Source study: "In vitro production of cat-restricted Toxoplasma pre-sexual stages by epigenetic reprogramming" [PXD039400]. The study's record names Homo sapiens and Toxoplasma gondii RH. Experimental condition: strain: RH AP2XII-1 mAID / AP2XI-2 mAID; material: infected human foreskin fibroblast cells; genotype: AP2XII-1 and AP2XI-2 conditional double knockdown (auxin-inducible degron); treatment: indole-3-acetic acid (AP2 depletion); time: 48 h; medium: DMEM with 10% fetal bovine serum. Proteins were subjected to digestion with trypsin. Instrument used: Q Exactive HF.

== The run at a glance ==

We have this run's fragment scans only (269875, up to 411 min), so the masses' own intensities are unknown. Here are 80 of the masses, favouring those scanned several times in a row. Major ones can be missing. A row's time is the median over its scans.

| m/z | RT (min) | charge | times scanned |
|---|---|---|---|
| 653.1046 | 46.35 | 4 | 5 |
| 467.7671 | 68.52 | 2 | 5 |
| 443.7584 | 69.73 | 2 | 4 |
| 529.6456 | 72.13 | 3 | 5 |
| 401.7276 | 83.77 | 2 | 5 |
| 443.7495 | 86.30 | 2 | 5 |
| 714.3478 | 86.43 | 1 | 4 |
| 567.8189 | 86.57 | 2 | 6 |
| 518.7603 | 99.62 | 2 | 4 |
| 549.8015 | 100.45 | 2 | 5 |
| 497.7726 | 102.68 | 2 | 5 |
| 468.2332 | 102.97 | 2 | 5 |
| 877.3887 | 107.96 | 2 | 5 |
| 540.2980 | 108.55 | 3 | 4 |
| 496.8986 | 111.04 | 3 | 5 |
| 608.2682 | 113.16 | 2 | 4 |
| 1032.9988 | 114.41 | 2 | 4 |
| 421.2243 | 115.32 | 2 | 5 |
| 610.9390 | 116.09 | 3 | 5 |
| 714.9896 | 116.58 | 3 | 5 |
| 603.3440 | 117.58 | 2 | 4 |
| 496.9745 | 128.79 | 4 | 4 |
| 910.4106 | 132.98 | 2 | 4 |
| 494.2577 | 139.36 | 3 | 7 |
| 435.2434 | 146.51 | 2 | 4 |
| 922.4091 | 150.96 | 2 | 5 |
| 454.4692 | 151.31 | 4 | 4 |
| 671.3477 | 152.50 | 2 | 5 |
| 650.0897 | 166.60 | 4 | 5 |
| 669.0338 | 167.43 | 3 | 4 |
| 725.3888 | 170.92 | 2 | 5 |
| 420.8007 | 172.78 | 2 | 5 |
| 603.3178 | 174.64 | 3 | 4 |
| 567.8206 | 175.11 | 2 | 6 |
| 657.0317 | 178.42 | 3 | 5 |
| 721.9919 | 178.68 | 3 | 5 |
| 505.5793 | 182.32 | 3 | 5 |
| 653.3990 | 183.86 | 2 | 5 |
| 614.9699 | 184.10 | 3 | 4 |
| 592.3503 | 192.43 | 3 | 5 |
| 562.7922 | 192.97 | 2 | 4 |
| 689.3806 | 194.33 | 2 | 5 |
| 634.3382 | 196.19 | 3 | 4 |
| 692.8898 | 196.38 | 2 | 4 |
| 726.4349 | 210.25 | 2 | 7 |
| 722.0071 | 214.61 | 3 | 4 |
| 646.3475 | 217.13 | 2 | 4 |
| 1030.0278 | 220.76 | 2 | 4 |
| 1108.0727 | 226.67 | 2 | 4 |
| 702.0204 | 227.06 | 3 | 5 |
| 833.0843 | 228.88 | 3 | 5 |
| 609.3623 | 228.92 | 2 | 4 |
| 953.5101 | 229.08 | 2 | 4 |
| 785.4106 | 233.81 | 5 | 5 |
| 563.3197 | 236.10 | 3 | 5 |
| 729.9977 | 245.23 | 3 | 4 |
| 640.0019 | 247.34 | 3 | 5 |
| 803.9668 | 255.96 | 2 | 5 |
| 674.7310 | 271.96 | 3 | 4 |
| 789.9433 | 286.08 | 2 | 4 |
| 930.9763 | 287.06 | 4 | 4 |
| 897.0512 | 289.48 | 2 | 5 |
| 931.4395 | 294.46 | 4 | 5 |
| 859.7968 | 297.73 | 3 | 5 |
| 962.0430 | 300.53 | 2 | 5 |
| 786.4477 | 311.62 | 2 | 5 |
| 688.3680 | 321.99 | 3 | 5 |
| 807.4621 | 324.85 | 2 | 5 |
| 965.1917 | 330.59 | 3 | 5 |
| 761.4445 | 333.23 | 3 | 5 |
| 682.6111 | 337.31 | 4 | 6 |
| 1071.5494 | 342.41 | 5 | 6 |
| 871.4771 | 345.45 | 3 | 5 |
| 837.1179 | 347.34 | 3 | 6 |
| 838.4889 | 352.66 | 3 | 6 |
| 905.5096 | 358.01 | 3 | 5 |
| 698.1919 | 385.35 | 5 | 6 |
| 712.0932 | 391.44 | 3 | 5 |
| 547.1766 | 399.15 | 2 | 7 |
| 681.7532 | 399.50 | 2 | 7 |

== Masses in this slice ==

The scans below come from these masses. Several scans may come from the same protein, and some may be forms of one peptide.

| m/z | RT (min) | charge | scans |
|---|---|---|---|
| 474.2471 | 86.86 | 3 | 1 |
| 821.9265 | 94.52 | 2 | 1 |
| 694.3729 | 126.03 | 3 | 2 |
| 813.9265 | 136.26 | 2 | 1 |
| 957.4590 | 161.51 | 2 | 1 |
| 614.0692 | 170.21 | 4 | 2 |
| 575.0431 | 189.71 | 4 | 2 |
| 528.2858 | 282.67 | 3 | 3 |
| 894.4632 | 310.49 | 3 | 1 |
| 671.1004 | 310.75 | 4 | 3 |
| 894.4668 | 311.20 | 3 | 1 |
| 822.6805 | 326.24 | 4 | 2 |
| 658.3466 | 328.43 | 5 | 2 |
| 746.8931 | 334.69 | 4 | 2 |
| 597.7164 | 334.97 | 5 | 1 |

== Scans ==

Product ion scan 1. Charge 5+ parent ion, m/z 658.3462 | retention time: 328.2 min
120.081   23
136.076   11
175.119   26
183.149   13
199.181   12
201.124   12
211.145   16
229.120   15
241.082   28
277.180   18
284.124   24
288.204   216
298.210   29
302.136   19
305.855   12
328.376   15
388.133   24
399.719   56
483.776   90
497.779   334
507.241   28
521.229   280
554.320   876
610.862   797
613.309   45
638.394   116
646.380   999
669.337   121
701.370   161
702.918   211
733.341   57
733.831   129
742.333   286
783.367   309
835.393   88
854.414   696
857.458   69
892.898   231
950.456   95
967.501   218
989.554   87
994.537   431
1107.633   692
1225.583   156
Best candidate: ILAHHEPPVILALVDSVEEEEIANHEDIR
Conf.: 99%
Assigned peaks: 646.38 b12 2+; 554.32 b10 2+; 610.86 b11 2+; 854.41 y7; 1107.63 b10; 994.54 b9; 497.78 b9 2+; 783.37 y6; 742.33 y12 2+; 892.90 y15 2+; 967.50 y8; 288.20 y2; 702.92 b13 2+; 701.37 b6; 1225.58 y10; 733.83 y12-NH3 2+; 669.34 y5; 950.46 y8-NH3; 835.39 y14 2+; 733.34 y12-H2O 2+; 399.72 b7 2+; 298.21 b3; 175.12 y1; 388.13 internal-EEE; 284.12 internal-VDS-H2O; 302.14 internal-VDS; 229.12 internal-VE; 199.18 a2; 201.12 internal-VE-CO

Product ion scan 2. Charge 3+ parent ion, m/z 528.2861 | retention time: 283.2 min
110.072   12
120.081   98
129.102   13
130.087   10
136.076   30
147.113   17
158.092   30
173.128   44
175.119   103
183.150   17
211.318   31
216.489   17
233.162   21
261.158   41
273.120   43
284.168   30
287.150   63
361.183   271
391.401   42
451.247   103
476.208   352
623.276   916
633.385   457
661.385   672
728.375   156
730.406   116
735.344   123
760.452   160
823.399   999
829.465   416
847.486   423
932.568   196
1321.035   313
Best candidate: FRFPLVSIFDADR
Conf.: 99%
Assigned peaks: 823.40 y7; 623.28 y5; 661.39 b5; 633.39 a5; 847.49 b7; 476.21 y4; 361.18 y3; 760.45 b6; 451.25 b3; 175.12 y1; 120.08 immonium F; 287.15 b2-NH3; 273.12 y2-NH3; 261.16 internal-IF; 158.09 y1-NH3

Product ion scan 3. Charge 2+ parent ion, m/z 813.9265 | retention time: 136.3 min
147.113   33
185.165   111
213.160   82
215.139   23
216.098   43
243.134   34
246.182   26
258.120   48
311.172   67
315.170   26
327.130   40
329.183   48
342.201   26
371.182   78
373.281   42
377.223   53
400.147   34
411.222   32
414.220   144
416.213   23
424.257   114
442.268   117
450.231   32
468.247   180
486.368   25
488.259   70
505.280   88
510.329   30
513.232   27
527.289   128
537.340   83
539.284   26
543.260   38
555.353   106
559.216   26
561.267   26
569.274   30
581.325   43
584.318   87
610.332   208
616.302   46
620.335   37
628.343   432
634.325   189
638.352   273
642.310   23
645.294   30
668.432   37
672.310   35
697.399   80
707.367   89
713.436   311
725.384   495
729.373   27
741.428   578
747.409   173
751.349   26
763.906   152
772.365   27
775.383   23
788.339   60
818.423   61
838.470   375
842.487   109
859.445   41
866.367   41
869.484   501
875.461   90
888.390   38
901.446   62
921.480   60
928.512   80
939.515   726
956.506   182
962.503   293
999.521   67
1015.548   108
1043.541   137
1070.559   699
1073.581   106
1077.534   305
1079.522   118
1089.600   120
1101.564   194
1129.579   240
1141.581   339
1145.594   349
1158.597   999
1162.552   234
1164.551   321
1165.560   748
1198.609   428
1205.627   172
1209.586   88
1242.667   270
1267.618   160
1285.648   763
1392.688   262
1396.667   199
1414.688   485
Best candidate: VLESGAMTLSGLGTYK
Conf.: 99%
Assigned peaks: 1285.65 y13; 939.52 y9; 1070.56 y10; 725.38 y7; 1414.69 y14; 1198.61 y12; 838.47 y8; 1141.58 y11; 638.35 y6; 1396.67 y14-H2O; 634.33 y13-H2O 2+; 468.25 y4; 185.17 a2; 707.37 y7-H2O; 213.16 b2; 329.18 internal-GLGT; 581.33 y5; 216.10 internal-SGA; 620.34 y6-H2O; 147.11 y1; 411.22 y3; 450.23 y4-H2O; 342.20 b3; 315.17 internal-SGLG; 539.28 b6-H2O

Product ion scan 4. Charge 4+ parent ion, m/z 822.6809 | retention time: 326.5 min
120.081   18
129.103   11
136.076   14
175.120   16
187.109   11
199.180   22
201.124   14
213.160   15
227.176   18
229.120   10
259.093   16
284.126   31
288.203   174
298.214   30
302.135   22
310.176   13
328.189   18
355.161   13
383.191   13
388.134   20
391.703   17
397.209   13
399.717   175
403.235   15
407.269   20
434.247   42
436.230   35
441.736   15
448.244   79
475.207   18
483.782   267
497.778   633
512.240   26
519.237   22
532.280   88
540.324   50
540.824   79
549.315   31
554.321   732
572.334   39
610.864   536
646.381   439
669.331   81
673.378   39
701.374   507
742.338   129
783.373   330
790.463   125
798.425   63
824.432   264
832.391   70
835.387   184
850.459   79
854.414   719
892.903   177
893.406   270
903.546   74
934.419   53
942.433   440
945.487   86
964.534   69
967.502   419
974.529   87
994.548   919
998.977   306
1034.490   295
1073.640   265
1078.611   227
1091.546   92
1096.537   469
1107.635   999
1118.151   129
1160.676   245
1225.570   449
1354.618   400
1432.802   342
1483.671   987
The same neutral mass as scan 1, at another charge, but 2 min earlier. The peaks in common include scan 1's y5, y6, y7, y8, y10, y12 2+, y14 2+ and y15 2+.
Best candidate: ILAHHEPPVILALVDSVEEEEIANHEDIR
Conf.: 99%
Assigned peaks: 1107.64 b10; 1483.67 y12; 994.55 b9; 554.32 b10 2+; 854.41 y7; 497.78 b9 2+; 610.86 b11 2+; 701.37 b6; 1096.54 y9; 1225.57 y10; 942.43 y16 2+; 646.38 b12 2+; 967.50 y8; 1354.62 y11; 783.37 y6; 998.98 y17 2+; 1034.49 y18 2+; 893.41 y15 2+ 13C; 835.39 y14 2+; 892.90 y15 2+; 399.72 b7 2+; 288.20 y2; 742.34 y12 2+; 532.28 y4; 669.33 y5; 448.24 b8 2+; 798.43 b7; 540.32 b15 3+; 572.33 b5; 673.38 a6; 436.23 internal-IANH; 284.13 internal-VDS-H2O; 298.21 b3; 302.14 internal-VDS; 199.18 a2; 388.13 internal-EEE; 407.27 internal-PPVI; 227.18 b2; 328.19 internal-LVD; 475.21 internal-AHHE; 175.12 y1; 259.09 internal-EE; 403.24 y3; 213.16 internal-VI; 201.12 internal-VE-CO; 383.19 y6-H2O 2+; 187.11 internal-SV; 229.12 internal-VE

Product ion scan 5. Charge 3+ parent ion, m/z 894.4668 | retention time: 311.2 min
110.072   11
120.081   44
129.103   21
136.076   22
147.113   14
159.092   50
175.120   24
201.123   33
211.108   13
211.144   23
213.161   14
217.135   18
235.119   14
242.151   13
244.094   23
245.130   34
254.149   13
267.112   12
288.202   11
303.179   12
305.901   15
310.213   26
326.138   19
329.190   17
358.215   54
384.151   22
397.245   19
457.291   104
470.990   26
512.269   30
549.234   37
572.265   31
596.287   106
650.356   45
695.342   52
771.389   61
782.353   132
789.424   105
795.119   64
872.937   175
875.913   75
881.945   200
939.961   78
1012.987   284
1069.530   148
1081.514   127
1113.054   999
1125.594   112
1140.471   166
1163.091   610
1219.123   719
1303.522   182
Best candidate: FPLVSIFDADRLPENFFTDGRPK
Conf.: 90%
Assigned peaks: 1113.05 b19 2+; 1219.12 y21 2+; 1012.99 y17 2+; 881.95 y15 2+; 872.94 y15-H2O 2+; 1069.53 y18 2+; 457.29 y4; 358.22 b3; 120.08 immonium F; 245.13 b2; 201.12 internal-SI; 310.21 internal-PLV; 211.14 internal-PL; 244.09 internal-EN; 129.10 y1-H2O; 397.25 internal-PLVS; 217.14 a2; 147.11 y1; 213.16 internal-LV

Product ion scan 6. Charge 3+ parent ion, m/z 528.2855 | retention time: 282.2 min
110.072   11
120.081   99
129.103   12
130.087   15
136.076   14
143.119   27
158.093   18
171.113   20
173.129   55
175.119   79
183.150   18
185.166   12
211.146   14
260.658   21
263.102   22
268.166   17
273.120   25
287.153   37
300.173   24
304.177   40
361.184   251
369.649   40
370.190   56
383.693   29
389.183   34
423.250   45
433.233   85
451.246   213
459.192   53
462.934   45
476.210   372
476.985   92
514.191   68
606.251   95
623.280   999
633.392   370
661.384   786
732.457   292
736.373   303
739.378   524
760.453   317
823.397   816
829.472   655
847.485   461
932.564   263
Same precursor as scan 2. The peaks in common include scan 2's b5, b6, b7, y1, y3, y4, y5 and y7.
Best candidate: FRFPLVSIFDADR
Conf.: 99%
Assigned peaks: 623.28 y5; 823.40 y7; 661.38 b5; 829.47 b7-H2O; 847.49 b7; 476.21 y4; 633.39 a5; 760.45 b6; 732.46 a6; 361.18 y3; 451.25 b3; 120.08 immonium F; 606.25 y5-NH3; 433.23 b3-H2O; 175.12 y1; 423.25 a3; 304.18 b2; 287.15 b2-NH3; 273.12 y2-NH3; 263.10 internal-FD; 183.15 internal-PL-CO; 158.09 y1-NH3; 211.15 internal-PL

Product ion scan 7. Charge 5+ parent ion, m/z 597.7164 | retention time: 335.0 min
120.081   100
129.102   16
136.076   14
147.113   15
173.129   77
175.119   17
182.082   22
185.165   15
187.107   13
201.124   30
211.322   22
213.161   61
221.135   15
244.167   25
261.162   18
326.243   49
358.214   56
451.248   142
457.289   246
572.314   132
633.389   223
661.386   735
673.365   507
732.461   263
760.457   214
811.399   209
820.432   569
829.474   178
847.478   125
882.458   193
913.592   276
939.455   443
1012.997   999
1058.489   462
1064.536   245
Against scan 5, the neutral mass is about 303.17 Da heavier. Recurring here: that scan's y1, y4 and y17 2+. Moved by the same mass: that scan's b3 to 661.39 (b5 here).
Best candidate: FRFPLVSIFDADRLPENFFTDGRPK
Conf.: 99%
Assigned peaks: 1013.00 y17 2+; 661.39 b5; 820.43 y7; 673.37 y6; 939.46 y16 2+; 732.46 a6; 457.29 y4; 1064.54 y9-NH3; 633.39 a5; 760.46 b6; 829.47 b7-H2O; 451.25 b3; 572.31 y5; 847.48 b7; 120.08 immonium F; 173.13 internal-SI-CO; 213.16 internal-LV; 358.21 internal-FPL; 201.12 internal-SI; 244.17 y2; 261.16 internal-IF; 129.10 y1-H2O; 185.17 internal-LV-CO; 147.11 y1; 187.11 internal-VS

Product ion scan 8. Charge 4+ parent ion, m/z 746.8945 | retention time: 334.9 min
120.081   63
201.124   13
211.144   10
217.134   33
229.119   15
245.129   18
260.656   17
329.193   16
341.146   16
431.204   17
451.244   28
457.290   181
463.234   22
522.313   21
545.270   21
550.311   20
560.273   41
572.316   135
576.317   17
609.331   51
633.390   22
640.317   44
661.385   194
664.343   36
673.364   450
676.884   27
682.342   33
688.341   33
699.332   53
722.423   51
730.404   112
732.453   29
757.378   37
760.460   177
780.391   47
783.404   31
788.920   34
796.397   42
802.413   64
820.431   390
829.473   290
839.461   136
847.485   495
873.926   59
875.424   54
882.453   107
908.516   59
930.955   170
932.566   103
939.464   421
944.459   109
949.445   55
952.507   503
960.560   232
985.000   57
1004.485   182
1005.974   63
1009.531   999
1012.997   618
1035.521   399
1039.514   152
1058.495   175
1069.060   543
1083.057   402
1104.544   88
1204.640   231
Same neutral mass as scan 7, in a different charge state and at about the same time. Shared peaks include scan 7's b6, b7, y4, y5, y6, y7, y16 2+ and y17 2+.
Best candidate: FRFPLVSIFDADRLPENFFTDGRPK
Conf.: 99%
Assigned peaks: 1009.53 b17 2+; 1013.00 y17 2+; 952.51 b16 2+; 847.49 b7; 673.36 y6; 939.46 y16 2+; 1083.06 b18 2+; 820.43 y7; 829.47 b7-H2O; 960.56 b8; 661.39 b5; 1004.49 y17-NH3 2+; 457.29 y4; 760.46 b6; 930.96 y16-NH3 2+; 839.46 b14 2+; 572.32 y5; 1104.54 y19-NH3 2+; 802.41 y7-H2O; 120.08 immonium F; 788.92 y13 2+; 217.13 internal-FP-CO; 732.45 a6; 451.24 b3; 633.39 a5; 245.13 internal-FP; 341.15 internal-PEN; 201.12 internal-SI; 211.14 internal-PL

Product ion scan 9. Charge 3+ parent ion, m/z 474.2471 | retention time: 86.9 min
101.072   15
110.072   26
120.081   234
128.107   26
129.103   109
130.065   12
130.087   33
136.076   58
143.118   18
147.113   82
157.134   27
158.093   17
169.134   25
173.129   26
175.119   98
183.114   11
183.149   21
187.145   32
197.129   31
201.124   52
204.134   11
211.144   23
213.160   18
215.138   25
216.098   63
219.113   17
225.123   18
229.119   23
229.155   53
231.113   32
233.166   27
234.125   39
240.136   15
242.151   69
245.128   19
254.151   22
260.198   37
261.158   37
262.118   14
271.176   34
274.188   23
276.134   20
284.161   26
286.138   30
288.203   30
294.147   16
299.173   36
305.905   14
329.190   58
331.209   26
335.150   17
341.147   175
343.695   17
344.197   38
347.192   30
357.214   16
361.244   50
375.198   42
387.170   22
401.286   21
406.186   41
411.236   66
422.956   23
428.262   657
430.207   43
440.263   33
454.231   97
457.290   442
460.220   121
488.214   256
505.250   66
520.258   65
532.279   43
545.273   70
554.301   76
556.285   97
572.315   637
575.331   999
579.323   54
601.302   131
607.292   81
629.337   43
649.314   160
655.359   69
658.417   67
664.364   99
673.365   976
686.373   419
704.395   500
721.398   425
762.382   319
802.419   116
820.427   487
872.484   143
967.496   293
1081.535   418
Compared with scan 7, the neutral mass is about 1563.83 Da lighter. The peaks in common include scan 7's y1, y4, y5, y6 and y7.
Best candidate: LPENFFTDGRPK
Conf.: 99%
Assigned peaks: 673.37 y6; 572.32 y5; 820.43 y7; 457.29 y4; 1081.54 y9; 967.50 y8; 488.21 internal-PENF; 120.08 immonium F; 341.15 internal-PEN; 601.30 b5; 802.42 y7-H2O; 129.10 y1-H2O; 454.23 b4; 147.11 y1; 554.30 y5-H2O; 655.36 y6-H2O; 430.21 internal-TDGR; 532.28 y9-H2O 2+; 130.09 y1-NH3; 440.26 y4-NH3; 211.14 b2; 183.15 a2

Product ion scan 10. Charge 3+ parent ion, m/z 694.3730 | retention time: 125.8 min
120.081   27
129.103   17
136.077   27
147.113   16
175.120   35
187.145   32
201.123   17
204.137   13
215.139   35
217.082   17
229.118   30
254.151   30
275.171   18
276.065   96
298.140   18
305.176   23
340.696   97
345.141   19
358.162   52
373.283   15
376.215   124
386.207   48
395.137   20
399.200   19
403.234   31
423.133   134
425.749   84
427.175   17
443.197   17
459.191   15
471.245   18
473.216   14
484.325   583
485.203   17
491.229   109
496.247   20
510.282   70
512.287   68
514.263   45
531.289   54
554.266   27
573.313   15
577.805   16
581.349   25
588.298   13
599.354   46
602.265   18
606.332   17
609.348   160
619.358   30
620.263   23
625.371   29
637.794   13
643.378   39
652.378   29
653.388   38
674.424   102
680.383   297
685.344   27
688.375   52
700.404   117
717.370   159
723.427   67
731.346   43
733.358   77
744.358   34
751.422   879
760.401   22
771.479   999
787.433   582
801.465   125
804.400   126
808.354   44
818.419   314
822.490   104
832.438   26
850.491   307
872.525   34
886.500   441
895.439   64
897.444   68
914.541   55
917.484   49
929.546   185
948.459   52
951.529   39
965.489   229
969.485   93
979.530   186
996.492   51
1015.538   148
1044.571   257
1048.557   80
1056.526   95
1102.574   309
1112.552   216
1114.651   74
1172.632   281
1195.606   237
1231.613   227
Best candidate: RNPAAVAAVESEVSTDPIVR
Conf.: 99%
Assigned peaks: 751.42 b8; 484.33 y4; 787.43 y7; 886.50 y8; 1102.57 y10; 850.49 b9; 680.38 b7; 1195.61 b12; 1231.61 y11; 979.53 b10; 609.35 b6; 1015.54 y9; 376.22 b8 2+; 700.40 y6; 340.70 b7 2+; 425.75 b9 2+; 1048.56 b11-H2O; 510.28 b5; 723.43 a8; 688.38 prec-H2O 3+; 599.35 y5; 175.12 y1; 229.12 internal-VE; 136.08 b2 2+; 581.35 y5-H2O; 305.18 b6 2+; 201.12 internal-VE-CO; 217.08 internal-ES
Likely co-fragmented peptide: LTGADGTPPGFLLK, charge 2, m/z 693.89; its peaks: 147.11 y1; 215.14 b2; 373.28 y3; 674.42 y6; 771.48 y7; 872.53 y8; 929.55 y9; 1044.57 y10; 1172.63 y12

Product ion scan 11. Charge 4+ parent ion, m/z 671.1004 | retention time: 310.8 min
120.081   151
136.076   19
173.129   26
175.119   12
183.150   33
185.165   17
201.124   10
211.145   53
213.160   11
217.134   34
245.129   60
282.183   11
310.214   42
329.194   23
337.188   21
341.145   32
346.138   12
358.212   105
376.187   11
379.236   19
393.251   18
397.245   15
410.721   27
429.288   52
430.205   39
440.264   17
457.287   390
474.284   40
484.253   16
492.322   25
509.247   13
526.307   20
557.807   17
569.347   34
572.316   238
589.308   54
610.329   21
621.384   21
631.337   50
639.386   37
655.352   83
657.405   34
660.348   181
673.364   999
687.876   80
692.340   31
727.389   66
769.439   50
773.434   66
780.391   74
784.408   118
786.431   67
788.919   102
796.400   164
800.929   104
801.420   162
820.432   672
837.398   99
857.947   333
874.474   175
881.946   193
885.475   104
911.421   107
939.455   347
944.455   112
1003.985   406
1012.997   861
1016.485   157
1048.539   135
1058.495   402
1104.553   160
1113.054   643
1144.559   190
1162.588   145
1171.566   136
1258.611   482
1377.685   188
The same neutral mass as scan 5, in a different charge state and at about the same time. The peaks in common include scan 5's b2, b3, b19 2+, y15 2+ and y17 2+.
Best candidate: FPLVSIFDADRLPENFFTDGRPK
Conf.: 99%
Assigned peaks: 673.36 y6; 1013.00 y17 2+; 820.43 y7; 1113.05 b19 2+; 1003.99 y17-H2O 2+; 457.29 b4; 939.46 y16 2+; 857.95 b15 2+; 572.32 y5; 881.95 y15 2+; 1104.55 b19-NH3 2+; 120.08 immonium F; 1162.59 y20 2+; 358.21 b3; 800.93 b14 2+; 788.92 y13 2+; 655.35 y6-H2O; 687.88 b12 2+; 727.39 b13-H2O 2+; 245.13 b2; 429.29 a4; 631.34 b11 2+; 310.21 internal-PLV; 430.21 internal-TDGR; 639.39 b6-H2O; 657.41 b6; 217.13 a2; 341.15 internal-PEN; 410.72 y7 2+; 173.13 internal-SI-CO; 337.19 y6 2+; 526.31 b5-H2O; 185.17 internal-LV-CO; 440.26 y4-NH3; 484.25 y8 2+; 397.25 internal-PLVS; 376.19 internal-IFD; 213.16 internal-LV; 201.12 internal-SI
Likely co-fragmented peptide: LPFYEEGPTVTLADLWR, charge 3, m/z 669.68; its peaks: 175.12 y1; 211.15 b2; 474.28 y3; 589.31 y4; 660.35 y5; 773.43 y6

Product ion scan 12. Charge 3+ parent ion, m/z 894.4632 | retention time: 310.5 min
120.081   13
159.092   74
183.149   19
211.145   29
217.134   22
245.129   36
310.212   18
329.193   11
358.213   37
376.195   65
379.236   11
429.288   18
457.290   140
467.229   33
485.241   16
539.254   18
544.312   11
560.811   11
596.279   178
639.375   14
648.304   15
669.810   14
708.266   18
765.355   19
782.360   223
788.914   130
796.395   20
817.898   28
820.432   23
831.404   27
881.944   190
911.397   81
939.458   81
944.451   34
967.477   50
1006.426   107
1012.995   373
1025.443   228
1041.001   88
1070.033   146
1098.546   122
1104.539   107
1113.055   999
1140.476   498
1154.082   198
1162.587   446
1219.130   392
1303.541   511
Same neutral mass as scan 11, in a different charge state and at about the same time. Shared peaks include that scan's b3, b19 2+, y7, y13 2+, y15 2+, y16 2+, y17 2+ and y20 2+.
Best candidate: FPLVSIFDADRLPENFFTDGRPK
Conf.: 90%
Assigned peaks: 1113.06 b19 2+; 1162.59 y20 2+; 1219.13 y21 2+; 1013.00 y17 2+; 1154.08 y20-NH3 2+; 881.94 y15 2+; 457.29 y4; 788.91 y13 2+; 1104.54 b19-NH3 2+; 939.46 y16 2+; 358.21 b3; 245.13 b2; 211.15 internal-PL; 820.43 y7; 217.13 a2; 183.15 internal-PL-CO; 310.21 internal-PLV; 120.08 immonium F; 544.31 b5

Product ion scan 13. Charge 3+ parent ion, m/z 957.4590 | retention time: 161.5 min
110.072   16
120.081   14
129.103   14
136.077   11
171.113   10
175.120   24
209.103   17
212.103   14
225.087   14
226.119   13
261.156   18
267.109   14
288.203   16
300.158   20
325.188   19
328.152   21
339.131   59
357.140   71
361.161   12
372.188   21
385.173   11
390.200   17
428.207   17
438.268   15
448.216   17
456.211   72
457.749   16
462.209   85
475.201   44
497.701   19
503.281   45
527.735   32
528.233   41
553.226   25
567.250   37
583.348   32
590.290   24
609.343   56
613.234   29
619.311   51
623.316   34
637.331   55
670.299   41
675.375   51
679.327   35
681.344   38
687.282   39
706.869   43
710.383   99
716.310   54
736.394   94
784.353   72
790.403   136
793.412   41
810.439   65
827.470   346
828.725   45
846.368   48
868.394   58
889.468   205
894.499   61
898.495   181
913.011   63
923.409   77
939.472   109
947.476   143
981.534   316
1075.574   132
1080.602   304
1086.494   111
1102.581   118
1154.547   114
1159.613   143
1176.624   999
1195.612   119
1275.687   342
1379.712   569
Best candidate: HAHEPDVHMYTGNPSDVSALTTFVSR selected as M+2
Conf.: 95%
Assigned peaks: 1379.71 y13; 981.53 y9; 1080.60 y10; 710.38 y6; 462.21 b8 2+; 923.41 b8; 894.50 y8; 475.20 b4; 528.23 b9 2+ 13C; 687.28 b6; 527.74 b9 2+; 175.12 y1; 328.15 b3-H2O; 209.10 b2; 110.07 immonium H; 120.08 immonium F; 136.08 immonium Y

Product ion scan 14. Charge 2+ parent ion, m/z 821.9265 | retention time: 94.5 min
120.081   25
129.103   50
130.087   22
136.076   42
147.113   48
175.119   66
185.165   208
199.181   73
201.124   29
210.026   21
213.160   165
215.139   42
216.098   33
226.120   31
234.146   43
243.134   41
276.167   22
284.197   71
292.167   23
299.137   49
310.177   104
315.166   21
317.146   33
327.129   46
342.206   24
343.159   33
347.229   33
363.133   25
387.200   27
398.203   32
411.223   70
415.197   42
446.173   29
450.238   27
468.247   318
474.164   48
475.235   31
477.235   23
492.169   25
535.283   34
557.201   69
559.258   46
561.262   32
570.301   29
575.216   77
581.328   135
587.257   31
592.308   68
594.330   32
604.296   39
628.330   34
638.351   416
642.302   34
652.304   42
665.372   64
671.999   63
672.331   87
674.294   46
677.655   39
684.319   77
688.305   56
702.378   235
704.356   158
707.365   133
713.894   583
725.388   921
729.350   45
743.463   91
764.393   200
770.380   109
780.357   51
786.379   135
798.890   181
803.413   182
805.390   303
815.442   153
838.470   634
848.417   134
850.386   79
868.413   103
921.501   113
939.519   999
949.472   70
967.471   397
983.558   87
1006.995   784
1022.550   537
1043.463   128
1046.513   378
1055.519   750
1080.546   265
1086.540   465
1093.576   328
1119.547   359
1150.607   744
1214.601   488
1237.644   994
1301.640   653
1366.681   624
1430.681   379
Relative to scan 3, the neutral mass is about 16.00 Da heavier. The peaks in common include that scan's y1, y3, y4, y5, y6, y7, y8 and y9. Moved by the same mass: that scan's y10 to 1086.54, y12 to 1214.60, y13 to 1301.64, y14 to 1430.68.
Best candidate: VLESGAM[Oxidation]TLSGLGTYK
Conf.: 99%
Assigned peaks: 939.52 y9; 1237.64 y13-CH4SO; 725.39 y7; 1150.61 y12-CH4SO; 1301.64 y13; 838.47 y8; 1366.68 y14-CH4SO; 1022.55 y10-CH4SO; 1214.60 y12; 1086.54 y10; 638.35 y6; 1430.68 y14; 468.25 y4; 805.39 b8; 185.17 a2; 213.16 b2; 581.33 y5; 707.37 y7-H2O; 921.50 y9-H2O; 310.18 y2; 411.22 y3; 129.10 y1-H2O; 147.11 y1; 136.08 immonium Y; 216.10 internal-SGA; 570.30 y11-H2O 2+; 450.24 y4-H2O; 363.13 internal-SGAM[Oxidation]; 342.21 b3; 292.17 y2-H2O; 130.09 y1-NH3; 315.17 internal-SGLG

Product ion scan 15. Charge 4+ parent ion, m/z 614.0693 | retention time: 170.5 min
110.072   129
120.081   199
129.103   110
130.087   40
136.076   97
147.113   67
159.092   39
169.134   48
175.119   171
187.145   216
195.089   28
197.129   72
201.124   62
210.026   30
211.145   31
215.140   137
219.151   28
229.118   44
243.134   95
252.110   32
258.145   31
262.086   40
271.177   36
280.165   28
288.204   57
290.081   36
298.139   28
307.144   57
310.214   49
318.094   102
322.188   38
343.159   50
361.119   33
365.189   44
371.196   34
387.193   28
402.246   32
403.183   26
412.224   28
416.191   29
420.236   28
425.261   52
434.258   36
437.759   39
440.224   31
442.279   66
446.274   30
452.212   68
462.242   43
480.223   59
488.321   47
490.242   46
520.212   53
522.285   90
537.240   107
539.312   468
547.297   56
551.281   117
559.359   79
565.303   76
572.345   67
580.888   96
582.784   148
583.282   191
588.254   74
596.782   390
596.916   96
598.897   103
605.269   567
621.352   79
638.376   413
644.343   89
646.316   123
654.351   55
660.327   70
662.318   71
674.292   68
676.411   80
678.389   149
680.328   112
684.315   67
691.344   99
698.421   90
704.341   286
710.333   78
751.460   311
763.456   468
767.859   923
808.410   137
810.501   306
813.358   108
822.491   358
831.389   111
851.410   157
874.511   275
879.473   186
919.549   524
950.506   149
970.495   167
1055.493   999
Best candidate: RFGEDVFFGHVQDPALVNHLR
Conf.: 99%
Assigned peaks: 1055.49 b9; 767.86 b13 2+; 605.27 b5; 919.55 y8; 638.38 y5; 596.78 b10 2+; 822.49 y7; 751.46 y6; 704.34 b6; 120.08 immonium F; 175.12 y1; 851.41 b7; 110.07 immonium H; 646.32 b11 2+; 522.29 y4-NH3; 621.35 y5-NH3; 480.22 internal-HVQD; 288.20 y2; 425.26 y3; 490.24 b4; 271.18 y2-NH3; 252.11 internal-NH; 195.09 internal-GH

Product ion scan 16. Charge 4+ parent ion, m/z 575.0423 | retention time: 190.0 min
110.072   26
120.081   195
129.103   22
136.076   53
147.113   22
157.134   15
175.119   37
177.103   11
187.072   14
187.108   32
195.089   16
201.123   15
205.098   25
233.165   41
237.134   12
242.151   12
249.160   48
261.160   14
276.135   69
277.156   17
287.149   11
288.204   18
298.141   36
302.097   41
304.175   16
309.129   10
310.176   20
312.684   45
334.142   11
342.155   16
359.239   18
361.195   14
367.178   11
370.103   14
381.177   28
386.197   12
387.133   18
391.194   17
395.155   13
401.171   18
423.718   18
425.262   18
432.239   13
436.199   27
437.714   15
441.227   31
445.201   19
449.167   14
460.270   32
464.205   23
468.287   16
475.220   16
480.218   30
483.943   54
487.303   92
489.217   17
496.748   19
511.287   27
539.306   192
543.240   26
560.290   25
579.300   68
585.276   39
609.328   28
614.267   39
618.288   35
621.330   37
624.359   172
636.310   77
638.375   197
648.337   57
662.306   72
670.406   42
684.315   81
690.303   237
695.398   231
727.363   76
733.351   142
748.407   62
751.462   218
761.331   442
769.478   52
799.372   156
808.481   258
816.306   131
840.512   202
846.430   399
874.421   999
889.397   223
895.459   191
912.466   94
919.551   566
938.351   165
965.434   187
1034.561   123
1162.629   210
Relative to scan 15, the neutral mass is about 156.11 Da lighter. The peaks in common include that scan's y1, y2, y3, y5, y6 and y8. Moved by the same mass: scan 15's b4 to 334.14 (b3 here), b5 to 449.17 (b4 here).
Best candidate: FGEDVFFGHVQDPALVNHLR
Conf.: 99%
Assigned peaks: 919.55 y8; 751.46 y6; 1162.63 y10; 638.38 y5; 120.08 immonium F; 539.31 y4; 1034.56 y9; 302.10 internal-GED; 175.12 y1; 460.27 y8 2+; 441.23 internal-FGHV; 480.22 internal-HVQD; 110.07 immonium H; 205.10 b2; 425.26 y3; 288.20 y2; 342.16 internal-FGH; 449.17 b4; 334.14 b3; 177.10 a2

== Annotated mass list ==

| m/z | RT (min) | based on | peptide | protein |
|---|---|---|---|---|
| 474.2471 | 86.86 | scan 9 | LPENFFTDGRPK | protein disulfide-isomerase (B9PM19) |
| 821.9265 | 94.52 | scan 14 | VLESGAM[Oxidation]TLSGLGTYK | protein disulfide-isomerase (B9PM19) |
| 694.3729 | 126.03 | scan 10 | RNPAAVAAVESEVSTDPIVR | protein disulfide-isomerase (B9PM19) |
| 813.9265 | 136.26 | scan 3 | VLESGAMTLSGLGTYK | protein disulfide-isomerase (B9PM19) |
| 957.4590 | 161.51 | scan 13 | HAHEPDVHMYTGNPSDVSALTTFVSR selected as M+2 | protein disulfide-isomerase (B9PM19) |
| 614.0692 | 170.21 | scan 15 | RFGEDVFFGHVQDPALVNHLR | protein disulfide-isomerase (B9PM19) |
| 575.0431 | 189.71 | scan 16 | FGEDVFFGHVQDPALVNHLR | protein disulfide-isomerase (B9PM19) |
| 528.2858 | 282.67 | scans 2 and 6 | FRFPLVSIFDADR | protein disulfide-isomerase (B9PM19) |
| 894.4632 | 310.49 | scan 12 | FPLVSIFDADRLPENFFTDGRPK | protein disulfide-isomerase (B9PM19) |
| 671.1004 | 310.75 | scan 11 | FPLVSIFDADRLPENFFTDGRPK | protein disulfide-isomerase (B9PM19) |
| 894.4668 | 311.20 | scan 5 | FPLVSIFDADRLPENFFTDGRPK | protein disulfide-isomerase (B9PM19) |
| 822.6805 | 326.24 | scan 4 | ILAHHEPPVILALVDSVEEEEIANHEDIR | protein disulfide-isomerase (B9PM19) |
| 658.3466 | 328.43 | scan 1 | ILAHHEPPVILALVDSVEEEEIANHEDIR | protein disulfide-isomerase (B9PM19) |
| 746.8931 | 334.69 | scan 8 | FRFPLVSIFDADRLPENFFTDGRPK | protein disulfide-isomerase (B9PM19) |
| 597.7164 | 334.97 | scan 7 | FRFPLVSIFDADRLPENFFTDGRPK | protein disulfide-isomerase (B9PM19) |

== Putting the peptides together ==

- Scans 1, 2, 3, 4, 5, 6, 7, 8, 9, 10, 11, 12, 13, 14, 15 and 16: 10 peptides of protein disulfide-isomerase (BN1205_064730, B9PM19, Toxoplasma gondii). These scans cover residues 84-99, 133-161, 240-260, 292-342 and 351-370 of its 622 residues.